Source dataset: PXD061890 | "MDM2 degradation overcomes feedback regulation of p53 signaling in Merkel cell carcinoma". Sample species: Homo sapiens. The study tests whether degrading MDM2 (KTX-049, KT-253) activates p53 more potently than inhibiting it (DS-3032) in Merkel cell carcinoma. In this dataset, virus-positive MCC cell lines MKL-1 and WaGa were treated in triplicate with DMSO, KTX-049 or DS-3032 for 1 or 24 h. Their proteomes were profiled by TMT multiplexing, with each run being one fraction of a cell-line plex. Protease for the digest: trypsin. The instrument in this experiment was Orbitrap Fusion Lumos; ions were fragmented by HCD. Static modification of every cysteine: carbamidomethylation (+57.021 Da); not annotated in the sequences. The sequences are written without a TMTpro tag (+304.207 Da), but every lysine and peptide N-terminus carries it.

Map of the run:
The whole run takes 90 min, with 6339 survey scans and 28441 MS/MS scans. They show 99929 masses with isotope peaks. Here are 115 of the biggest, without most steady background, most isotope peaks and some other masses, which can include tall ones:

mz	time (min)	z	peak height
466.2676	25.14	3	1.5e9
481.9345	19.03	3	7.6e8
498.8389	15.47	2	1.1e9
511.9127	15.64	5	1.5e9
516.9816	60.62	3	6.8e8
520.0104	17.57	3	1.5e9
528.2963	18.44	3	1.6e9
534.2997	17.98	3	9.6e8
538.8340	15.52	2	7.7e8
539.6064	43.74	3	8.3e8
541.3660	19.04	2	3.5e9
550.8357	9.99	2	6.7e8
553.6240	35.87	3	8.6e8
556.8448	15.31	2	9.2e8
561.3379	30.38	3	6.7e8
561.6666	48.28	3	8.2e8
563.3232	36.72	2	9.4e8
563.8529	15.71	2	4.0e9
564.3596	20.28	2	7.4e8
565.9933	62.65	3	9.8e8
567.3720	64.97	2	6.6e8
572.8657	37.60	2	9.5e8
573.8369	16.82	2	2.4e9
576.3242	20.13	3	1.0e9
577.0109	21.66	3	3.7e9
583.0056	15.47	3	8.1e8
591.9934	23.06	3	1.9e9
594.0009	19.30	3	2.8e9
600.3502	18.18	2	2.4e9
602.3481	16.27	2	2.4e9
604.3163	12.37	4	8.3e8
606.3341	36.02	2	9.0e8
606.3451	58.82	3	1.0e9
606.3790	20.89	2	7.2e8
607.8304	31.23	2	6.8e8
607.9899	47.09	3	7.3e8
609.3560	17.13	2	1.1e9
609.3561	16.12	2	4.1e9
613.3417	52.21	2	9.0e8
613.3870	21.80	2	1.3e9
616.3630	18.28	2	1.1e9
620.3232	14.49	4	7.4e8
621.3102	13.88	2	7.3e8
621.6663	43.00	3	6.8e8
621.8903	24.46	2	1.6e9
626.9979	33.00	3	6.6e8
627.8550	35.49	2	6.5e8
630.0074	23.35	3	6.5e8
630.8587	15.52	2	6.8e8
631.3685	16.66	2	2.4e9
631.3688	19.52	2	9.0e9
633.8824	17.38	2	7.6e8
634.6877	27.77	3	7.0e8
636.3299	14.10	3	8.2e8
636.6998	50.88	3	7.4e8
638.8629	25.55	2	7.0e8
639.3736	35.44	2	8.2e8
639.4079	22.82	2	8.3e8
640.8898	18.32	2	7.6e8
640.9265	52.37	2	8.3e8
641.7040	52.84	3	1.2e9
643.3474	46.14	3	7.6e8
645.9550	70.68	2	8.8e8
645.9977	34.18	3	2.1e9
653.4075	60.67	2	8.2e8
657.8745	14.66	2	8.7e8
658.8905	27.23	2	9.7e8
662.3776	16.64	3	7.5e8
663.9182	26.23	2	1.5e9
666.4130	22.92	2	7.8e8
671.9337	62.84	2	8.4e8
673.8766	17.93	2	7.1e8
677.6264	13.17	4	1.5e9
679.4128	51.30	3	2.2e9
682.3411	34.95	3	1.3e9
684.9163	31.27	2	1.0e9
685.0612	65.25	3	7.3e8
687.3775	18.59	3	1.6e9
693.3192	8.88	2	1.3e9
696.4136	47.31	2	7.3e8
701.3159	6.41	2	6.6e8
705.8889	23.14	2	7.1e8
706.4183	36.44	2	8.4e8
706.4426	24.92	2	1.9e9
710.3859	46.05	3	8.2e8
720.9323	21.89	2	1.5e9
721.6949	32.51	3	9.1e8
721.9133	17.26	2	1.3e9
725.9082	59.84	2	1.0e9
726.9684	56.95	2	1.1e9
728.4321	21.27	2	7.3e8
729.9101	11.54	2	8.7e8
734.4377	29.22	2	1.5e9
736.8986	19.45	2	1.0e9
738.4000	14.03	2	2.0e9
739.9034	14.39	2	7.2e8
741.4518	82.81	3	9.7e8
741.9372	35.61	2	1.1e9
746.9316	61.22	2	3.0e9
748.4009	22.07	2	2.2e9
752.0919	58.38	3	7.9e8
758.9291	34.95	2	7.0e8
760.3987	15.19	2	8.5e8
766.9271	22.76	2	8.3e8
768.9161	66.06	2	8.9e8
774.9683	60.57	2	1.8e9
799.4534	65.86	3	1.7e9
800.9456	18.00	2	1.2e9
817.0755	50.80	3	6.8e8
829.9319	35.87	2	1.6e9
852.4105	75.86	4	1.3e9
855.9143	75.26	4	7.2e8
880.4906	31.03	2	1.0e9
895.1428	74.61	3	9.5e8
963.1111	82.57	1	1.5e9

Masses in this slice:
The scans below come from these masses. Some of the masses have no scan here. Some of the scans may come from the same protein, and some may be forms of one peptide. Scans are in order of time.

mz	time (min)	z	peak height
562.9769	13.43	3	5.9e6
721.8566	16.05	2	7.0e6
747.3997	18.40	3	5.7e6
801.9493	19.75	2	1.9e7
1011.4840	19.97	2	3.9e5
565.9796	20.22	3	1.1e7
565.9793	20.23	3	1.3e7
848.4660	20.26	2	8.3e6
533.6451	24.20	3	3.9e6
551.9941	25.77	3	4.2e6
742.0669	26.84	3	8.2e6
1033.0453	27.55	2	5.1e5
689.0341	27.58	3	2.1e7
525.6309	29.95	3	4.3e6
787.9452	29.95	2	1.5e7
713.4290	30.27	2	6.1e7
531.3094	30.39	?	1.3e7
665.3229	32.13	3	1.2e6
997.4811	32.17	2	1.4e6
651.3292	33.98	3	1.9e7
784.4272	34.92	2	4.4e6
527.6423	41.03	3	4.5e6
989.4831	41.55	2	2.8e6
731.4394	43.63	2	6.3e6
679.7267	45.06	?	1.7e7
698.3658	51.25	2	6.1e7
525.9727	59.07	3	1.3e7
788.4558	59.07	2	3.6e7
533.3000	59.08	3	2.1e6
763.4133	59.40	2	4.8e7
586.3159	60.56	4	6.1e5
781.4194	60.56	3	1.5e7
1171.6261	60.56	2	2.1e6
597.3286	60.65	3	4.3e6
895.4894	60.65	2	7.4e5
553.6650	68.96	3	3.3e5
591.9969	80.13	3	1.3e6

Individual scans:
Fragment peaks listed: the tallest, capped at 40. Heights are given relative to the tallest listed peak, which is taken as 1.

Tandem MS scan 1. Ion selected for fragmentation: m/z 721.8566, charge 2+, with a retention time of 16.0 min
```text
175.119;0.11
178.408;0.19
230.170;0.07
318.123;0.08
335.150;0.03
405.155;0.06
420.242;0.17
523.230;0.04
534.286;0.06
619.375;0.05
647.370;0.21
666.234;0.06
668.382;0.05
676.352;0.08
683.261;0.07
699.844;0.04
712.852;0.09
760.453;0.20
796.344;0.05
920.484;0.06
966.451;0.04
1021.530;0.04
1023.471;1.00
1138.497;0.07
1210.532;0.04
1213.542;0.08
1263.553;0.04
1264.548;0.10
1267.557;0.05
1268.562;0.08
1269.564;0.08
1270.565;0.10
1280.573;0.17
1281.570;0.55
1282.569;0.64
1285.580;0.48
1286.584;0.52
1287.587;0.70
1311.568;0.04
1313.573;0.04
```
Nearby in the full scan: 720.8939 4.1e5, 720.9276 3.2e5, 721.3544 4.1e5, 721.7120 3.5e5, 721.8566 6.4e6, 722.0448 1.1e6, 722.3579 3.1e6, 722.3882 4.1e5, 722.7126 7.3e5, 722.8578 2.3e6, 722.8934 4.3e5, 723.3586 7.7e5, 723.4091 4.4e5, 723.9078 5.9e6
ID: DGGLICTSCR
ID confidence: 99%
From: Coronin-1A (CORO1A, P31146)
Ions assigned:
ion	m/z
y1	175.119
y2-NH3	318.123
y2	335.150
y3-NH3	405.155
b1	420.242
y4	523.230
b3	534.286
a4	619.375
b4	647.370
y5-NH3	666.234
y5	683.261
p-H2O^2	712.852
b5	760.453
y6	796.344
b6	920.484
y8	966.451
b7	1021.530
y9	1023.471

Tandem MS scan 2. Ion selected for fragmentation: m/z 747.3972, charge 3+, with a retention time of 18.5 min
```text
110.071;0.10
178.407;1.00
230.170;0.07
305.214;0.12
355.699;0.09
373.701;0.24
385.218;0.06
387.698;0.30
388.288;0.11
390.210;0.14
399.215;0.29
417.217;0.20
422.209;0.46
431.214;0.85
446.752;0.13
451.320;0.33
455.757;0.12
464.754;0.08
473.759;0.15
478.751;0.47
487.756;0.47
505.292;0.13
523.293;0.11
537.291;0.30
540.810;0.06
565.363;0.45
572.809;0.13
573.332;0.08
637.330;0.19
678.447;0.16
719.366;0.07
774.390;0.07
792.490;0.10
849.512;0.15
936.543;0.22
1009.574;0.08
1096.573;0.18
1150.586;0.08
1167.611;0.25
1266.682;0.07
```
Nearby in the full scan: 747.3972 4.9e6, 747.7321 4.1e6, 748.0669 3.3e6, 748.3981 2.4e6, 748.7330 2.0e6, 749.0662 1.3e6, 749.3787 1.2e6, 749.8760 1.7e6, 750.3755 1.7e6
ID: M[Oxidation]GQHSLVACSGNLNK
ID confidence: 99%
From: Poly [ADP-ribose] polymerase 2 (PARP2, Q9UGN5)
Ions assigned:
ion	m/z
immonium H	110.071
tag ion	305.214
b4^2	387.698
b5-H2O^2	422.209
b5^2	431.214
y1	451.320
b6-H2O^2	478.751
b6^2	487.756
b7^2	537.291
y2	565.363
b8^2	572.809
b3-CH4SO	573.332
b3	637.330
y3	678.447
b4	774.390
y4	792.490
y5	849.512
y6	936.543
b7-CH4SO	1009.574
y7	1096.573
y8-NH3	1150.586
y8	1167.611
y9	1266.682

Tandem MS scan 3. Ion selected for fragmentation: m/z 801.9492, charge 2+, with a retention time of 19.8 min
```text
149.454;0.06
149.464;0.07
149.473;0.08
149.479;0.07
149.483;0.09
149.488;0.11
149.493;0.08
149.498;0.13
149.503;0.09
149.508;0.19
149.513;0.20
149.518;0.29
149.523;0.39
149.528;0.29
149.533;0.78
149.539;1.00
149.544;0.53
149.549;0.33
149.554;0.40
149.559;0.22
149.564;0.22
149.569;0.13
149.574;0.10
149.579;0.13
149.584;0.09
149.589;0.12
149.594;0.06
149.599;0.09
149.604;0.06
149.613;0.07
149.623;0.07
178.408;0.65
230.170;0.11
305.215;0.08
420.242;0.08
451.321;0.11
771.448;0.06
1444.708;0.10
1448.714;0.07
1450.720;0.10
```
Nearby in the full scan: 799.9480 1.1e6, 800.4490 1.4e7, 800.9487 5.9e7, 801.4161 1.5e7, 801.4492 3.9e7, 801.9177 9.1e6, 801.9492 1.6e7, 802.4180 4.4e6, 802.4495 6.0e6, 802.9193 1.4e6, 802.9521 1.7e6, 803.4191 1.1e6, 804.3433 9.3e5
ID: no reliable match

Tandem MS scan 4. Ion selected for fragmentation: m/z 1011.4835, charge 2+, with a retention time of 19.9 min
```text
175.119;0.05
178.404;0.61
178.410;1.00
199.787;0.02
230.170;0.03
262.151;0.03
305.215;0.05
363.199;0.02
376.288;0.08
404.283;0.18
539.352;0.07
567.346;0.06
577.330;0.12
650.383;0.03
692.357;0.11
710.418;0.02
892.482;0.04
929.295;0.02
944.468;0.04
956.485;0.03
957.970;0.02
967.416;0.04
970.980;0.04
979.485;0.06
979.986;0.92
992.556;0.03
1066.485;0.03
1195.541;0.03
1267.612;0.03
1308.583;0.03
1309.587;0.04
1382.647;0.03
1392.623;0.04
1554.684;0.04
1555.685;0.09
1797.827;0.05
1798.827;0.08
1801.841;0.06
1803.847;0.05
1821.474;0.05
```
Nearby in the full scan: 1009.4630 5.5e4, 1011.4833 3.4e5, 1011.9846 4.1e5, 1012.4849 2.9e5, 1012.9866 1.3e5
ID: VYM[Oxidation]NQVCDDTITSR
ID confidence: 99%
From: Armadillo repeat-containing X-linked protein 3 (ARMCX3, Q9UH62)
Ions assigned:
ion	m/z
y1	175.119
y2	262.151
tag ion	305.215
y3	363.199
a1	376.288
b1	404.283
a2	539.352
b2	567.346
y5	577.330
b3-CH4SO	650.383
y6	692.357
b5-CH4SO	892.482
b5	956.485
y8	967.416
p-CH4SO^2	979.485
y9	1066.485
y11	1308.583
y11 13C	1309.587
y13-CH4SO	1554.684

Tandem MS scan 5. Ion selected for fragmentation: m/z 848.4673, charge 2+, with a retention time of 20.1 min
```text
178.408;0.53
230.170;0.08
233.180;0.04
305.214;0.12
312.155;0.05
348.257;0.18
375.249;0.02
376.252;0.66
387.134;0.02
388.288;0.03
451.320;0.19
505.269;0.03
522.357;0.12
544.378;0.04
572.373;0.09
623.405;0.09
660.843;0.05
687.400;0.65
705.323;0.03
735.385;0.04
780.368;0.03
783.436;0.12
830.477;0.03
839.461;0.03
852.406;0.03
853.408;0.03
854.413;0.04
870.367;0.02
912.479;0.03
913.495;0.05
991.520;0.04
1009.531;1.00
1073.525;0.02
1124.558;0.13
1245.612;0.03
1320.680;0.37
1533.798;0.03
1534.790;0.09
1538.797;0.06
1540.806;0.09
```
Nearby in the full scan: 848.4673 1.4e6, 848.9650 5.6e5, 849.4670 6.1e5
ID: APVDPECTAK
ID confidence: 99%
From: Poly [ADP-ribose] polymerase 2 (PARP2, Q9UGN5)
Ions assigned:
ion	m/z
tag ion	305.214
internal PVD	312.155
a1	348.257
b1	376.252
internal PEC	387.134
y1	451.320
y6^2	505.269
y2	522.357
a3	544.378
b3	572.373
y3	623.405
y9^2	660.843
b4	687.400
y4	783.436
p-H2O^2	839.461
y5	912.479
b6	913.495
y6-H2O	991.520
y6	1009.531
b7	1073.525
y7	1124.558
b9	1245.612
y9	1320.680

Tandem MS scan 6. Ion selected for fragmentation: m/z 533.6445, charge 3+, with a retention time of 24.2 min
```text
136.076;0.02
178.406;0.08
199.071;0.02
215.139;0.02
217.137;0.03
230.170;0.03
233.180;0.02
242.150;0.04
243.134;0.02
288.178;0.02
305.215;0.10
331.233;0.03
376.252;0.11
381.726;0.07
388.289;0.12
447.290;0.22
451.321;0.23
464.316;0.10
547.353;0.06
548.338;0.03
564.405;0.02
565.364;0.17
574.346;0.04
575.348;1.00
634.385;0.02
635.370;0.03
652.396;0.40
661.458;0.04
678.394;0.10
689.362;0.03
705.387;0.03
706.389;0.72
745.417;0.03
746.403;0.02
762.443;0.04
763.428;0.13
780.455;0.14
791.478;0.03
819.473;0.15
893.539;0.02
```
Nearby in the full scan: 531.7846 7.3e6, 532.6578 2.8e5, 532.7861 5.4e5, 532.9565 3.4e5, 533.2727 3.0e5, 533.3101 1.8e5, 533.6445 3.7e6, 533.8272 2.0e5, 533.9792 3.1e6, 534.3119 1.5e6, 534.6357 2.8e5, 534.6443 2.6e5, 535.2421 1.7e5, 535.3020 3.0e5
ID: AAQMLQSNK
ID confidence: 99%
From: U3 small nucleolar RNA-associated protein 25 homolog (UTP25, Q68CQ4)
Ions assigned:
ion	m/z
internal LQ	242.150
tag ion	305.215
b1	376.252
y4-H2O^2	381.726
b2	447.290
y1	451.321
a3	547.353
y2-NH3	548.338
y2	565.364
b3	575.348
y3-H2O	634.385
y3-NH3	635.370
y3	652.396
a4	678.394
b4-NH3	689.362
b4	706.389
y4-H2O	762.443
y4-NH3	763.428
y4	780.455
a5	791.478
b5	819.473
y5	893.539

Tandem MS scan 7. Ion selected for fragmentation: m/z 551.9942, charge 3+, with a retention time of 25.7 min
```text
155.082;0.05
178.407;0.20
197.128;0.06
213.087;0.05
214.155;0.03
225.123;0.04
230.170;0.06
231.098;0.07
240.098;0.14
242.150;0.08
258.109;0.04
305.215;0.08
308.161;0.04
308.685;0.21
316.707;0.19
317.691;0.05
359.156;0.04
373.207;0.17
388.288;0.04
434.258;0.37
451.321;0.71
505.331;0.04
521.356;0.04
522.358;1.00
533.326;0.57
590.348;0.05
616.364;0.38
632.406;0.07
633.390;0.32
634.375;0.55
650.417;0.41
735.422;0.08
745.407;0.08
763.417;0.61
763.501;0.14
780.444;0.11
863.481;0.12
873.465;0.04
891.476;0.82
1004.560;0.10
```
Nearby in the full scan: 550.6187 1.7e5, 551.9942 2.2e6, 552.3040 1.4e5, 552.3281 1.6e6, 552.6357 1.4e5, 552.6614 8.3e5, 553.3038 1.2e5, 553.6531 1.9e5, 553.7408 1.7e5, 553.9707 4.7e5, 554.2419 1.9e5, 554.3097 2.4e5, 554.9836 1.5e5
ID: EVTEQLQAK
ID confidence: 99%
From: Protein FAM76A (FAM76A, Q8TAV0)
Ions assigned:
ion	m/z
internal TE-H2O	213.087
internal QL-CO	214.155
internal TE	231.098
internal EQ-H2O	240.098
internal QL	242.150
internal EQ	258.109
tag ion	305.215
internal TEQ	359.156
b1	434.258
y1	451.321
a2	505.331
y2	522.358
b2	533.326
b3-H2O	616.364
y3-H2O	632.406
y3-NH3	633.390
b3	634.375
y3	650.417
a4	735.422
b4-H2O	745.407
b4	763.417
y4	763.501
a5	863.481
b5-H2O	873.465
b5	891.476
b6	1004.560

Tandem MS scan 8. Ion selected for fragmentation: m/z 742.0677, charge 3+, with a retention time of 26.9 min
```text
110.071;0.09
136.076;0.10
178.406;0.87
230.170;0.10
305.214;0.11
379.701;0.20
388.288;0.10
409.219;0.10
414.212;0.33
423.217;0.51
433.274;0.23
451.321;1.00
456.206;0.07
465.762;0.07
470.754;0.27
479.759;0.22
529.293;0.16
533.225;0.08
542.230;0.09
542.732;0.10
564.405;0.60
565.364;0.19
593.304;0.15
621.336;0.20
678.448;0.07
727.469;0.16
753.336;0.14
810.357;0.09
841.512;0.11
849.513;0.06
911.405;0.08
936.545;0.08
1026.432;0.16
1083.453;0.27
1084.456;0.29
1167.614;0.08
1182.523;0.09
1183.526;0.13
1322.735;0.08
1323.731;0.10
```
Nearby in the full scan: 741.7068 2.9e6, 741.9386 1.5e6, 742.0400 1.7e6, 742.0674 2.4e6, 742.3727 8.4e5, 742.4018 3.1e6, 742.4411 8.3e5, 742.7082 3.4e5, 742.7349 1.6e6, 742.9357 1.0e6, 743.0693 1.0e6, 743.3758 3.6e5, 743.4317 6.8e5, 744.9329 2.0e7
Relative to scan 2, this peptide measures about 15.99 Da lighter. Recurring here: scan 2's y1, y2, y3, y5, y6 and y8. Moved by the same mass, divided by the ion's charge: that scan's b3 to 621.336, b4^2 to 379.701, b5^2 to 423.217, b6^2 to 479.759, b7^2 to 529.293.
ID: MGQHSLVACSGNLNK
ID confidence: 99%
From: Poly [ADP-ribose] polymerase 2 (PARP2, Q9UGN5)
Ions assigned:
ion	m/z
immonium H	110.071
tag ion	305.214
b4^2	379.701
b5-H2O^2	414.212
b5^2	423.217
y1	451.321
b6-H2O^2	470.754
b6^2	479.759
b7^2	529.293
y2	565.364
b3	621.336
y3	678.448
y5	849.513
y6	936.545
y8	1167.614

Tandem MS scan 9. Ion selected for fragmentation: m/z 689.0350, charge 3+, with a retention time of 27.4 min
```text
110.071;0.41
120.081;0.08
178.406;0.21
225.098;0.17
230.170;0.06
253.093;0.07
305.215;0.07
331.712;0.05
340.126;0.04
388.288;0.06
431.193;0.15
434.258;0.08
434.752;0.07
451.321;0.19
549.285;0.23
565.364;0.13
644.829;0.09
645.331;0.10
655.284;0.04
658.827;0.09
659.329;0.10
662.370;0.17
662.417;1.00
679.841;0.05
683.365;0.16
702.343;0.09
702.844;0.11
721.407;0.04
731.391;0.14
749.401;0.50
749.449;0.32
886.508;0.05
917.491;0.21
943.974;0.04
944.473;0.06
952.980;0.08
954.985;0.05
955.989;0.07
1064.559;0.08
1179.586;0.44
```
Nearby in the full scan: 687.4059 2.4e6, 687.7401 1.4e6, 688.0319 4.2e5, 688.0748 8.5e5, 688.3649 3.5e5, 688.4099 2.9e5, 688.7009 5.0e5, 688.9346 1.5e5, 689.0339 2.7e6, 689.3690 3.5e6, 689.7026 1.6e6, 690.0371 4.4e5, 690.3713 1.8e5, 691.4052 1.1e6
ID: EDLSPAFDHSPNK
ID confidence: 99%
From: Tyrosine-protein phosphatase non-receptor type 2 (PTPN2, P17706)
Ions assigned:
ion	m/z
immonium H	110.071
immonium F	120.081
internal HS	225.098
internal DH	253.093
tag ion	305.215
y3^2	331.712
internal DHS	340.126
internal PAFD	431.193
b1	434.258
y5-H2O^2	434.752
y1	451.321
b2	549.285
y2	565.364
internal PAFDHS	655.284
b9^2	658.827
b9^2 13C	659.329
b3	662.370
y3	662.417
p-NH3^3	683.365
b10^2	702.343
b10^2 13C	702.844
a4	721.407
b4-H2O	731.391
b4	749.401
y4	749.449
y5	886.508
b6	917.491
b7	1064.559
b8	1179.586

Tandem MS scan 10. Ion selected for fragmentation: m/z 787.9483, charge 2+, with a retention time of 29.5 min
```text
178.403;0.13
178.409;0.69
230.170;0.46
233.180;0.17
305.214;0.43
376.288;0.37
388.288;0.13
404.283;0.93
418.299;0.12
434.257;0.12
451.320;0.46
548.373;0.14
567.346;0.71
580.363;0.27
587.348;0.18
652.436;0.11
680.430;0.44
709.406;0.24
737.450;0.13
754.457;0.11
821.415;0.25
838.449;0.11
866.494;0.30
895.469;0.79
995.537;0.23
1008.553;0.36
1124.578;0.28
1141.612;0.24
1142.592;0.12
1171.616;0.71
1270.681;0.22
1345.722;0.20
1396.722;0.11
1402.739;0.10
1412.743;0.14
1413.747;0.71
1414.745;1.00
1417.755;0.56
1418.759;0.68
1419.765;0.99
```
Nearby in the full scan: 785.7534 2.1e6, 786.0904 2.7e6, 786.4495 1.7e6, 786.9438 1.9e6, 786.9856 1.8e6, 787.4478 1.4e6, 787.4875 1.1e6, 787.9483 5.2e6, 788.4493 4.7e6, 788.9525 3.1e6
ID: VYIGEEEK
ID confidence: 99%
From: Phosphatidylinositol 5-phosphate 4-kinase type-2 gamma (PIP4K2C, Q8TBX8)
Ions assigned:
ion	m/z
tag ion	305.214
a1	376.288
b1	404.283
y1	451.320
b2	567.346
y2	580.363
a3	652.436
b3	680.430
y3	709.406
b4	737.450
y4-NH3	821.415
y4	838.449
b5	866.494
y5	895.469
b6	995.537
y6	1008.553
b7	1124.578
y7	1171.616

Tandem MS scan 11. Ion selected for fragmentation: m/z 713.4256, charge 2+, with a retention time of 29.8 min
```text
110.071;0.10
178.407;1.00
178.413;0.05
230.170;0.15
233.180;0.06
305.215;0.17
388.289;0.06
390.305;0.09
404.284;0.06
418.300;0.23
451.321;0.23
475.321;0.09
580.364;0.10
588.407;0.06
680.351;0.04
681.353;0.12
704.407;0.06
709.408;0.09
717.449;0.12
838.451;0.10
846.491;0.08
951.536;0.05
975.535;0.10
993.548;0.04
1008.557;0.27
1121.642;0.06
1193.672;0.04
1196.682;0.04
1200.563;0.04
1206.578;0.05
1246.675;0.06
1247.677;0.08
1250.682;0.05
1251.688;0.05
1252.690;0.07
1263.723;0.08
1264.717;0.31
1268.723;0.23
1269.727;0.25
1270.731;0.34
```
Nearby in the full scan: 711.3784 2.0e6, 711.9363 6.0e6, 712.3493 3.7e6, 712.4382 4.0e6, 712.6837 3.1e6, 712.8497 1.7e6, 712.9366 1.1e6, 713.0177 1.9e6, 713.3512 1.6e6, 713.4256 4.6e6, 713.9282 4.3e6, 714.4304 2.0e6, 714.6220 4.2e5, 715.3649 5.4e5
ID: IGLEEEK
ID confidence: 99%
From: Tyrosine-protein phosphatase non-receptor type 2 (PTPN2, P17706)
Ions assigned:
ion	m/z
tag ion	305.215
a1	390.305
b1	418.300
y1	451.321
b2	475.321
y2	580.364
b3	588.407
y3	709.408
b4	717.449
y4	838.451
b5	846.491
y5	951.536
b6	975.535
y6	1008.557

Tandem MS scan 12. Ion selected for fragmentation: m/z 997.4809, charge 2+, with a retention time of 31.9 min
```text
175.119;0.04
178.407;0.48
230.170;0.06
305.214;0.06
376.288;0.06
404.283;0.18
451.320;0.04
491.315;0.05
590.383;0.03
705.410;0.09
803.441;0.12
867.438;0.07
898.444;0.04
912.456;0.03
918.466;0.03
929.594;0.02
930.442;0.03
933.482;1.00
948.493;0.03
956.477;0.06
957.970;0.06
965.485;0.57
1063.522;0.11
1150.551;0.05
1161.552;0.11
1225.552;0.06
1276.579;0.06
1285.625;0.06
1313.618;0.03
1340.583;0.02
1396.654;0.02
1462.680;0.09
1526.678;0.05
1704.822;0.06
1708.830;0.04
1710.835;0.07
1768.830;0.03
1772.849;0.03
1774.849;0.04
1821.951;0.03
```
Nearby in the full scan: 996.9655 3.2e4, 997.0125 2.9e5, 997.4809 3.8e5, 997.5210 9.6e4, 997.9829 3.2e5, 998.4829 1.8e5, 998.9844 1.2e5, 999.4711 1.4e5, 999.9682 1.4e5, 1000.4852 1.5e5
ID: VSVDNEDSYM[Oxidation]LVM[Oxidation]R
ID confidence: 99%
From: Phosphatidylinositol 5-phosphate 4-kinase type-2 gamma (PIP4K2C, Q8TBX8)
Ions assigned:
ion	m/z
y1	175.119
tag ion	305.214
a1	376.288
b1	404.283
b2	491.315
b3	590.383
b4	705.410
y7-CH4SO	867.438
b6	948.493
p-CH4SO^2	965.485
b7	1063.522
b8	1150.551
y10-CH4SO	1225.552
a9	1285.625
b9	1313.618
y11-CH4SO	1340.583
b10-CH4SO	1396.654
y13-CH4SO	1526.678

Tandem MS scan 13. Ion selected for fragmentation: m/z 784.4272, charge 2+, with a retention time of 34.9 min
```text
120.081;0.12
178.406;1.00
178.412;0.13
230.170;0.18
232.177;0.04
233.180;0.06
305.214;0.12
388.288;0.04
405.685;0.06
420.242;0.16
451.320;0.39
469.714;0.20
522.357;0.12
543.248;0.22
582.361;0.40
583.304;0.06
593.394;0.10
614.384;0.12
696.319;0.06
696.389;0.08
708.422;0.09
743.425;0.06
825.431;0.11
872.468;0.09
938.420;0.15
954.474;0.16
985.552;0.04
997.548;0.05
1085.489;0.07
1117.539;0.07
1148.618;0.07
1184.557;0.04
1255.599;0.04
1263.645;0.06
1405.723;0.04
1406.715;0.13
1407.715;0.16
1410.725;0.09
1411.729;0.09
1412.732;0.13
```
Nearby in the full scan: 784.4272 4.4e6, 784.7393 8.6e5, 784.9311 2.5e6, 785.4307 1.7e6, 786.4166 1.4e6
ID: DYLEEYK
ID confidence: 99%
From: Suppressor of cytokine signaling 2 (SOCS2, O14508)
Ions assigned:
ion	m/z
tag ion	305.214
b1	420.242
y1	451.320
b2	583.304
y2	614.384
b3	696.389
y3	743.425
b4	825.431
y4	872.468
b5	954.474
y5	985.552
b6	1117.539
y6	1148.618

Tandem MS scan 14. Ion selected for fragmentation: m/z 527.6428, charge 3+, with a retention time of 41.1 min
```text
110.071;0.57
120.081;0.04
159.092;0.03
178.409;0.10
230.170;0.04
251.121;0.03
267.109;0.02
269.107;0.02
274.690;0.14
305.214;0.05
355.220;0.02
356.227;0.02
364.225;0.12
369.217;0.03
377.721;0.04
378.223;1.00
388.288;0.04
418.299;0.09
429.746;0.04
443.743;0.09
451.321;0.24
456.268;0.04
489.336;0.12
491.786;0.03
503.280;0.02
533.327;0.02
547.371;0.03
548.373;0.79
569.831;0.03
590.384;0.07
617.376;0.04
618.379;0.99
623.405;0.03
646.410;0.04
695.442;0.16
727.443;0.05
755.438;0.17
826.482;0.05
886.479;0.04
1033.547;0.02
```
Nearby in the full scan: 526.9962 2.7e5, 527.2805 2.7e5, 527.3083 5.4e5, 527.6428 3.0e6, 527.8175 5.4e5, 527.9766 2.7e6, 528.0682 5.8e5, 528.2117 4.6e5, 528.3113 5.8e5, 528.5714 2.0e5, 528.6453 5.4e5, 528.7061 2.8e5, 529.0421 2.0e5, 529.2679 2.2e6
ID: LAEHMFPK
ID confidence: 99%
From: Armadillo repeat-containing X-linked protein 3 (ARMCX3, Q9UH62)
Ions assigned:
ion	m/z
immonium H	110.071
immonium F	120.081
internal EH	267.109
internal HM	269.107
y2^2	274.690
tag ion	305.214
b4-H2O^2	369.217
b4^2	378.223
b1	418.299
b5^2	443.743
y1	451.321
b2	489.336
y2	548.373
a3	590.384
b3	618.379
y3	695.442
a4	727.443
b4	755.438
y4	826.482
b5	886.479
b6	1033.547

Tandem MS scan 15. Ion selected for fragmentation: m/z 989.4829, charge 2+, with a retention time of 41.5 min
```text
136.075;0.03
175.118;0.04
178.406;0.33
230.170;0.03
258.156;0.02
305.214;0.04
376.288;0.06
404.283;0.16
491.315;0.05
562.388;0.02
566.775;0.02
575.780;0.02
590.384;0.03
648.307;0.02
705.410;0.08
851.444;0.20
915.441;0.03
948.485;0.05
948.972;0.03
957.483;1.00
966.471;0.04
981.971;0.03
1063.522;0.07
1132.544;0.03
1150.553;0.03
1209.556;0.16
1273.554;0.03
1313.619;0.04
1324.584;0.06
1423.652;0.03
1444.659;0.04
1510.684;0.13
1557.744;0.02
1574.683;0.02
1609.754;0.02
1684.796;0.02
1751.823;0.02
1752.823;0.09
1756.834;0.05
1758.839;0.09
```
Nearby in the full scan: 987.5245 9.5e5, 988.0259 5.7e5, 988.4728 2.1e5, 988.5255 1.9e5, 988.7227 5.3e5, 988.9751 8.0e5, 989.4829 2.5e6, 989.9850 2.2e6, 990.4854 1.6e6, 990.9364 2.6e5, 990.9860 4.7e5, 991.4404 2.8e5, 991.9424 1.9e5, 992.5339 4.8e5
Against scan 12, this peptide measures about 16.00 Da lighter. Shared peaks include scan 12's b1, b2, b3, b4, b7, b8, b9 and y1.
ID: VSVDNEDSYMLVM[Oxidation]R
ID confidence: 98%
From: Phosphatidylinositol 5-phosphate 4-kinase type-2 gamma (PIP4K2C, Q8TBX8)
Ions assigned:
ion	m/z
immonium Y	136.075
y1	175.118
y2-CH4SO	258.156
tag ion	305.214
a1	376.288
b1	404.283
b2	491.315
a3	562.388
b3	590.384
b4	705.410
y7-CH4SO	851.444
y7	915.441
p-CH4SO^2	957.483
y8-CH4SO	966.471
b7	1063.522
b8-H2O	1132.544
b8	1150.553
y10-CH4SO	1209.556
y10	1273.554
b9	1313.619
y11-CH4SO	1324.584
y12-CH4SO	1423.652
b10	1444.659
y13-CH4SO	1510.684
b11	1557.744
y13	1574.683

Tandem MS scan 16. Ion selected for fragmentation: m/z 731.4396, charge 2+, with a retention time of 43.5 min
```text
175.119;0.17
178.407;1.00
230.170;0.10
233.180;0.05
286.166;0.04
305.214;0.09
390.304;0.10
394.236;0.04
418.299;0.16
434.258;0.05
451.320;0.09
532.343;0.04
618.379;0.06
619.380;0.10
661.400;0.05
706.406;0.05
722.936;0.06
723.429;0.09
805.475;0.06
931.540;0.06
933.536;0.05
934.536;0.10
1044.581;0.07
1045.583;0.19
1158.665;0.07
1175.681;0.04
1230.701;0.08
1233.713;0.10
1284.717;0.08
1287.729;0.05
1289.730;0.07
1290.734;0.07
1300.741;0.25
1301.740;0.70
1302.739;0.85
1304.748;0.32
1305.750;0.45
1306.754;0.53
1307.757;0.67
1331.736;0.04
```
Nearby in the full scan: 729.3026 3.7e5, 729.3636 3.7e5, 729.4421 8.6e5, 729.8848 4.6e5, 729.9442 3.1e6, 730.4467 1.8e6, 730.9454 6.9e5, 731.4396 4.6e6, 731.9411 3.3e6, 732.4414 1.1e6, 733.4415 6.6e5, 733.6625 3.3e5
ID: LNSSVQLAGLR
ID confidence: 90%
From: Armadillo repeat-containing X-linked protein 3 (ARMCX3, Q9UH62)
Ions assigned:
ion	m/z
y1	175.119
tag ion	305.214
a1	390.304
b1	418.299
b2	532.343
b3	619.380
b4	706.406
b5	805.475
b6	933.536
y10	1044.581

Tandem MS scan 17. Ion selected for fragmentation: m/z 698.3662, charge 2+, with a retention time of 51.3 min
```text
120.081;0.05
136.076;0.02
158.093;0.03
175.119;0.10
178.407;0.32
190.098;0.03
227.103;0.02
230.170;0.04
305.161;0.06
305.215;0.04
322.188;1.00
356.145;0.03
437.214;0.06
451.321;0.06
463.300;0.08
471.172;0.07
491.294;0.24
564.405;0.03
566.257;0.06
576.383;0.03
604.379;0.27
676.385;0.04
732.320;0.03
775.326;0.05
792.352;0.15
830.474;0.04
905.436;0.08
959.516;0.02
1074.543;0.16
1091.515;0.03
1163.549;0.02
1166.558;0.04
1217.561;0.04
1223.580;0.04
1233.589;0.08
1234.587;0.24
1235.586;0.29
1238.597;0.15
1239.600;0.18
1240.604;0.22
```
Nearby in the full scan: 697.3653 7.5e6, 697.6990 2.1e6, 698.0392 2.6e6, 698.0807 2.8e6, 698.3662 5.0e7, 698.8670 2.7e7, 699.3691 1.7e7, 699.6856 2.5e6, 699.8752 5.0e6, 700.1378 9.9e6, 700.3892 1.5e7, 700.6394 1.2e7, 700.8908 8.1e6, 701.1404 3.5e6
ID: WLPEEDFR
ID confidence: 99%
From: RNA-binding protein 12B (RBM12B, Q8IXT5)
Ions assigned:
ion	m/z
immonium F	120.081
y1-NH3	158.093
y1	175.119
internal PE	227.103
y2-NH3	305.161
tag ion	305.215
y2	322.188
internal PEE	356.145
y3	437.214
a1	463.300
internal PEED	471.172
b1	491.294
y4	566.257
a2	576.383
b2	604.379
y6-NH3	775.326
y6	792.352
b4	830.474
y7	905.436
b5	959.516
b6	1074.543

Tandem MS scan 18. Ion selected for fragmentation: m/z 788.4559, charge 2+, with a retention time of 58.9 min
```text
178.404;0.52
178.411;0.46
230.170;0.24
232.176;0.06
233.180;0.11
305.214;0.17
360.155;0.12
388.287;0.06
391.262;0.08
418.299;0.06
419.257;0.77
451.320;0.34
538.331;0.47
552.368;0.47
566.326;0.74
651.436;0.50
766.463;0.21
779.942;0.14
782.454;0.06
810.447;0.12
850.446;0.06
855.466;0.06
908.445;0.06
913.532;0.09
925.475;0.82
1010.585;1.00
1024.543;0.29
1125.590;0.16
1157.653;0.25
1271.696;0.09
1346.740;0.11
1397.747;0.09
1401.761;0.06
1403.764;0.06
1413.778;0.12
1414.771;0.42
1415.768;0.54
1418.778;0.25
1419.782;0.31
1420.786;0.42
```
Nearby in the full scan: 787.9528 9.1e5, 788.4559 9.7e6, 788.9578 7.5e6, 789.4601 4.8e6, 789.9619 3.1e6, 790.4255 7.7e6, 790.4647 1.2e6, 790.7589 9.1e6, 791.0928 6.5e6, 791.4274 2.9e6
ID: NFPFDVTK
ID confidence: 99%
From: RNA-binding protein 12B (RBM12B, Q8IXT5)
Ions assigned:
ion	m/z
tag ion	305.214
internal PFD	360.155
a1	391.262
b1	419.257
y1	451.320
a2	538.331
y2	552.368
b2	566.326
y3	651.436
y4	766.463
p-NH3^2	779.942
a4	782.454
b4	810.447
b5-NH3	908.445
y5	913.532
b5	925.475
y6	1010.585
b6	1024.543
b7	1125.590
y7	1157.653

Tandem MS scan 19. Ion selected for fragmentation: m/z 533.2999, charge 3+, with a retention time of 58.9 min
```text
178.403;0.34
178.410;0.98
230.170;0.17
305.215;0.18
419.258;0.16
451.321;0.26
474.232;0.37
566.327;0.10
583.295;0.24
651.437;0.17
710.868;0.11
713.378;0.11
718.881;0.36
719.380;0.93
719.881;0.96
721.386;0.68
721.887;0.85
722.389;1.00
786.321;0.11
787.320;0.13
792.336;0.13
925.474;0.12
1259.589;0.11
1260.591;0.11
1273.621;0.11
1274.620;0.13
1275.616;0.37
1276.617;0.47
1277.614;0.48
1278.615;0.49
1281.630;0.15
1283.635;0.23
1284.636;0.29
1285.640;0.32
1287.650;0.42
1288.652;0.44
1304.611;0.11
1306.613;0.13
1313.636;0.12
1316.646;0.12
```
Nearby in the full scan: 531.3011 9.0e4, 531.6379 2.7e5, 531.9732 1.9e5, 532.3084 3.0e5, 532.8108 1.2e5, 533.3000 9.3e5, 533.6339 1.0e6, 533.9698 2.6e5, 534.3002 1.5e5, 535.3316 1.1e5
ID: NFPFDVTK with a sodium ion in place of a proton (+21.982 Da) (unlocalised)
ID confidence: 40%
From: RNA-binding protein 12B (RBM12B, Q8IXT5), if the peptide is right
Ions assigned:
ion	m/z
tag ion	305.215
b1	419.258
y1	451.321
b2	566.327
y3	651.437

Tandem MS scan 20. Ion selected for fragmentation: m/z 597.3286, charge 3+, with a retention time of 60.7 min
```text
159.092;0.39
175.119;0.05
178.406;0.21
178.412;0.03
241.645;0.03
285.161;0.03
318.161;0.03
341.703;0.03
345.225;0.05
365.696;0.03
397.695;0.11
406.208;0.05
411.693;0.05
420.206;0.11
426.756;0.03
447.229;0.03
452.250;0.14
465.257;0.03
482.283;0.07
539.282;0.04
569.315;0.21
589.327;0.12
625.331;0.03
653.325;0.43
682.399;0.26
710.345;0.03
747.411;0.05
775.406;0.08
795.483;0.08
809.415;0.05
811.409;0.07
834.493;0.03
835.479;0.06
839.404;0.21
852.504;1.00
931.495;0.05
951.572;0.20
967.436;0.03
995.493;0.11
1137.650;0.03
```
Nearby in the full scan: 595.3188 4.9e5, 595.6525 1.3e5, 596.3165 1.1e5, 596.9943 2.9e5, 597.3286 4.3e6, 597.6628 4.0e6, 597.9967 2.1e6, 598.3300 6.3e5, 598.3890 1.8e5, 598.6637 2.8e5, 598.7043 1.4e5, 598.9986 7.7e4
ID: M[Oxidation]SNWVGILSHGLR
ID confidence: 99%
From: Poly [ADP-ribose] polymerase 2 (PARP2, Q9UGN5)
Ions assigned:
ion	m/z
immonium W	159.092
y1	175.119
y4^2	241.645
y5^2	285.161
y6^2	341.703
y3	345.225
y8^2	426.756
b1	452.250
y4-NH3	465.257
y4	482.283
b2	539.282
y5	569.315
b3-CH4SO	589.327
a3	625.331
b3	653.325
y6	682.399
b4-CH4SO	775.406
y7	795.483
a4	811.409
y8-H2O	834.493
y8-NH3	835.479
b4	839.404
y8	852.504
b6-CH4SO	931.495
y9	951.572
b6	995.493
y10	1137.650

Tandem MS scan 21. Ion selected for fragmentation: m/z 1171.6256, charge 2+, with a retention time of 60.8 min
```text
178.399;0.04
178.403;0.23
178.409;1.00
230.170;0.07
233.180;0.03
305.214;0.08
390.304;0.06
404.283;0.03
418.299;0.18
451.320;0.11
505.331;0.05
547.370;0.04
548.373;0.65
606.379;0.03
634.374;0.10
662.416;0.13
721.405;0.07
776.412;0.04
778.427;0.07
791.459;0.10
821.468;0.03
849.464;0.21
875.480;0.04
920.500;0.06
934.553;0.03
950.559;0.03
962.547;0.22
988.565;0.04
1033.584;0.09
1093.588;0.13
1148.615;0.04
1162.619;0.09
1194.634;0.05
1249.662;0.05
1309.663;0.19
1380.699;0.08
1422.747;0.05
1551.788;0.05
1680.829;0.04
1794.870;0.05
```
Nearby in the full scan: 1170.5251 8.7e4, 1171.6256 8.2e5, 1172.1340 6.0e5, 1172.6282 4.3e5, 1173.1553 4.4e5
ID: LSESGAIMTDLEENPK
ID confidence: 99%
From: Phosducin-like protein 3 (PDCL3, Q9H2J4)
Ions assigned:
ion	m/z
tag ion	305.214
a1	390.304
b1	418.299
y1	451.320
b2	505.331
y2	548.373
a3	606.379
b3	634.374
y3	662.416
b4	721.405
b5	778.427
y4	791.459
a6	821.468
b6	849.464
y5	920.500
a7	934.553
b7	962.547
y6	1033.584
b8	1093.588
y7	1148.615
p-H2O^2	1162.619
b9	1194.634
y8	1249.662
b10	1309.663
y9	1380.699
b11	1422.747
b12	1551.788
b13	1680.829
b14	1794.870
Probable co-eluting peptide: VEAGDVIYIEANSGAVK, charge 2, m/z 1172.16; its peaks: b5 776.412, b6 875.480, y7 950.559, b7 988.565

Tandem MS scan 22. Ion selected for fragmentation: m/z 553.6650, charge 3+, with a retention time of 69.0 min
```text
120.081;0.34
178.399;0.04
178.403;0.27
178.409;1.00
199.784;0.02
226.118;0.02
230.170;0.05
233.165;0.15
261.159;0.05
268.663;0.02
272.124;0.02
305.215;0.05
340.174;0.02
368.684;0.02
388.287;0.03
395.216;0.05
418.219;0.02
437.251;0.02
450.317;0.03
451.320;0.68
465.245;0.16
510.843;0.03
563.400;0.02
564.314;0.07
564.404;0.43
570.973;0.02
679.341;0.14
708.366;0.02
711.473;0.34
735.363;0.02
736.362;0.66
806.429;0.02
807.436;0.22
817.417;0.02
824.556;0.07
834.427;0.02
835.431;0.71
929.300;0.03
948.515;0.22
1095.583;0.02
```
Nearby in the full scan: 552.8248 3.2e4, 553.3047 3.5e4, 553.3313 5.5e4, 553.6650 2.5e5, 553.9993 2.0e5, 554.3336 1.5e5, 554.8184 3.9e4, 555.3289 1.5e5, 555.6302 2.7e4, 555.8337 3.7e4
ID: CVDGVIFLK
ID confidence: 99%
From: RNA-binding protein 12B (RBM12B, Q8IXT5)
Ions assigned:
ion	m/z
immonium F	120.081
internal IF-CO	233.165
internal IF	261.159
internal VDG	272.124
tag ion	305.215
a1	437.251
y1	451.320
b1	465.245
b2	564.314
y2	564.404
b3	679.341
a4	708.366
y3	711.473
b4	736.362
a5	807.436
b5-H2O	817.417
y4	824.556
b5	835.431
b6	948.515
b7	1095.583

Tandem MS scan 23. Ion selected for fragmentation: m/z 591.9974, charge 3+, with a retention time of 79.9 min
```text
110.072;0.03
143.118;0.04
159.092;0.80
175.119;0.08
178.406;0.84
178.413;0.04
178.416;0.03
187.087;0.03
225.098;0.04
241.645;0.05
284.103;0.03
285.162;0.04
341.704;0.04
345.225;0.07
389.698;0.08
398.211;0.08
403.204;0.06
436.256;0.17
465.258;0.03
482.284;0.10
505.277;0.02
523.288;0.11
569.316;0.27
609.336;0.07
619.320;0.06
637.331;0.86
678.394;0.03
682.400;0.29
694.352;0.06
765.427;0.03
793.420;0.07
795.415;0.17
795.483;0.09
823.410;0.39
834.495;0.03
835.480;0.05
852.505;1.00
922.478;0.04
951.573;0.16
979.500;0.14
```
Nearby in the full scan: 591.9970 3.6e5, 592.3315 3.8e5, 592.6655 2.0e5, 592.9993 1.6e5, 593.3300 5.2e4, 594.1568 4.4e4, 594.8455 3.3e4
Compared with scan 20, this peptide measures about 15.99 Da lighter. Shared peaks include scan 20's y4^2, y5, y5^2, y6, y6^2, y7, y8 and y9. Moved by the same mass: that scan's b1 to 436.256, b2 to 523.288, b3 to 637.331, b4 to 823.410, b6 to 979.500.
ID: MSNWVGILSHGLR
ID confidence: 99%
From: Poly [ADP-ribose] polymerase 2 (PARP2, Q9UGN5)
Ions assigned:
ion	m/z
immonium H	110.072
immonium W	159.092
y1	175.119
internal SH	225.098
y4^2	241.645
y5^2	285.162
y6^2	341.704
y3	345.225
b1	436.256
y4-NH3	465.258
y4	482.284
b2-H2O	505.277
b2	523.288
y5	569.316
a3	609.336
b3-H2O	619.320
b3	637.331
y6	682.400
a4	795.415
y7	795.483
b4	823.410
y8-H2O	834.495
y8-NH3	835.480
y8	852.505
b5	922.478
y9	951.573
b6	979.500

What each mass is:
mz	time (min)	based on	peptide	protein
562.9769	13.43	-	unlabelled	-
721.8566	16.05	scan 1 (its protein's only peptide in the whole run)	DGGLICTSCR	CORO1A (rests on one peptide)
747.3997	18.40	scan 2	M[Oxidation]GQHSLVACSGNLNK	PARP2
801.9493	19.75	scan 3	unlabelled	-
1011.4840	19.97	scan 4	VYM[Oxidation]NQVCDDTITSR	ARMCX3
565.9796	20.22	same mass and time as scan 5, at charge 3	APVDPECTAK	PARP2
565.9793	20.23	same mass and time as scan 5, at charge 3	APVDPECTAK	PARP2
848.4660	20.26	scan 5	APVDPECTAK	PARP2
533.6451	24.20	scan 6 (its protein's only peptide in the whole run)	AAQMLQSNK	UTP25 (rests on one peptide)
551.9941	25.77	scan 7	EVTEQLQAK	FAM76A
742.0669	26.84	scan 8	MGQHSLVACSGNLNK	PARP2
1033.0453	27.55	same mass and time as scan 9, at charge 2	EDLSPAFDHSPNK	PTPN2
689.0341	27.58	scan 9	EDLSPAFDHSPNK	PTPN2
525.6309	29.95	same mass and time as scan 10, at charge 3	VYIGEEEK	PIP4K2C
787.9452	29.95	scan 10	VYIGEEEK	PIP4K2C
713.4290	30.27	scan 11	IGLEEEK	PTPN2
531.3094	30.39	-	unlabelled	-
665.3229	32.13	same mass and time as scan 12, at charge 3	VSVDNEDSYM[Oxidation]LVM[Oxidation]R	PIP4K2C
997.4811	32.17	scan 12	VSVDNEDSYM[Oxidation]LVM[Oxidation]R	PIP4K2C
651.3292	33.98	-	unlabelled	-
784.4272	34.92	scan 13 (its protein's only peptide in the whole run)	DYLEEYK	SOCS2 (rests on one peptide)
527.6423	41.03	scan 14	LAEHMFPK	ARMCX3
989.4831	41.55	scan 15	VSVDNEDSYMLVM[Oxidation]R	PIP4K2C
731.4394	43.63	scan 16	LNSSVQLAGLR	ARMCX3
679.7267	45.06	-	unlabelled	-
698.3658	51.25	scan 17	WLPEEDFR	RBM12B
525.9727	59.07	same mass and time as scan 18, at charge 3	NFPFDVTK	RBM12B
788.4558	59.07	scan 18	NFPFDVTK	RBM12B
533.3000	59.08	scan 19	NFPFDVTK + a sodium ion in place of a proton (+21.982 Da) (site open) (only a guess)	RBM12B, if the peptide is right
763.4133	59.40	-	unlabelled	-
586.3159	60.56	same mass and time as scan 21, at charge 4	LSESGAIMTDLEENPK	PDCL3
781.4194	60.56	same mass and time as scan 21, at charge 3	LSESGAIMTDLEENPK	PDCL3
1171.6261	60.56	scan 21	LSESGAIMTDLEENPK	PDCL3
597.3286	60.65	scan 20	M[Oxidation]SNWVGILSHGLR	PARP2
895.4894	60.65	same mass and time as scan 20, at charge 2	M[Oxidation]SNWVGILSHGLR	PARP2
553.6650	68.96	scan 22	CVDGVIFLK	RBM12B
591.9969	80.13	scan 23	MSNWVGILSHGLR	PARP2

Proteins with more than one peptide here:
- Scans 2, 5, 8, 20 and 23: 3 peptides of Poly [ADP-ribose] polymerase 2 (PARP2, Q9UGN5). These scans cover residues 92-101, 157-171 and 432-444 of its 583 residues.
- Scans 4, 14 and 16: 3 peptides of Armadillo repeat-containing X-linked protein 3 (ARMCX3, Q9UH62). These scans cover residues 202-226 and 369-376 of its 379 residues.
- Scans 9 and 11: 2 peptides of Tyrosine-protein phosphatase non-receptor type 2 (PTPN2, P17706). These scans cover residues 295-307 and 318-324 of its 415 residues.
- Scans 10, 12 and 15: 2 peptides of Phosphatidylinositol 5-phosphate 4-kinase type-2 gamma (PIP4K2C, Q8TBX8). These scans cover residues 191-204 and 252-259 of its 421 residues.
- Scans 17, 18 and 22: 3 peptides of RNA-binding protein 12B (RBM12B, Q8IXT5). These scans cover residues 179-187, 406-413 and 661-668 of its 1001 residues. Scan 19 may belong here too.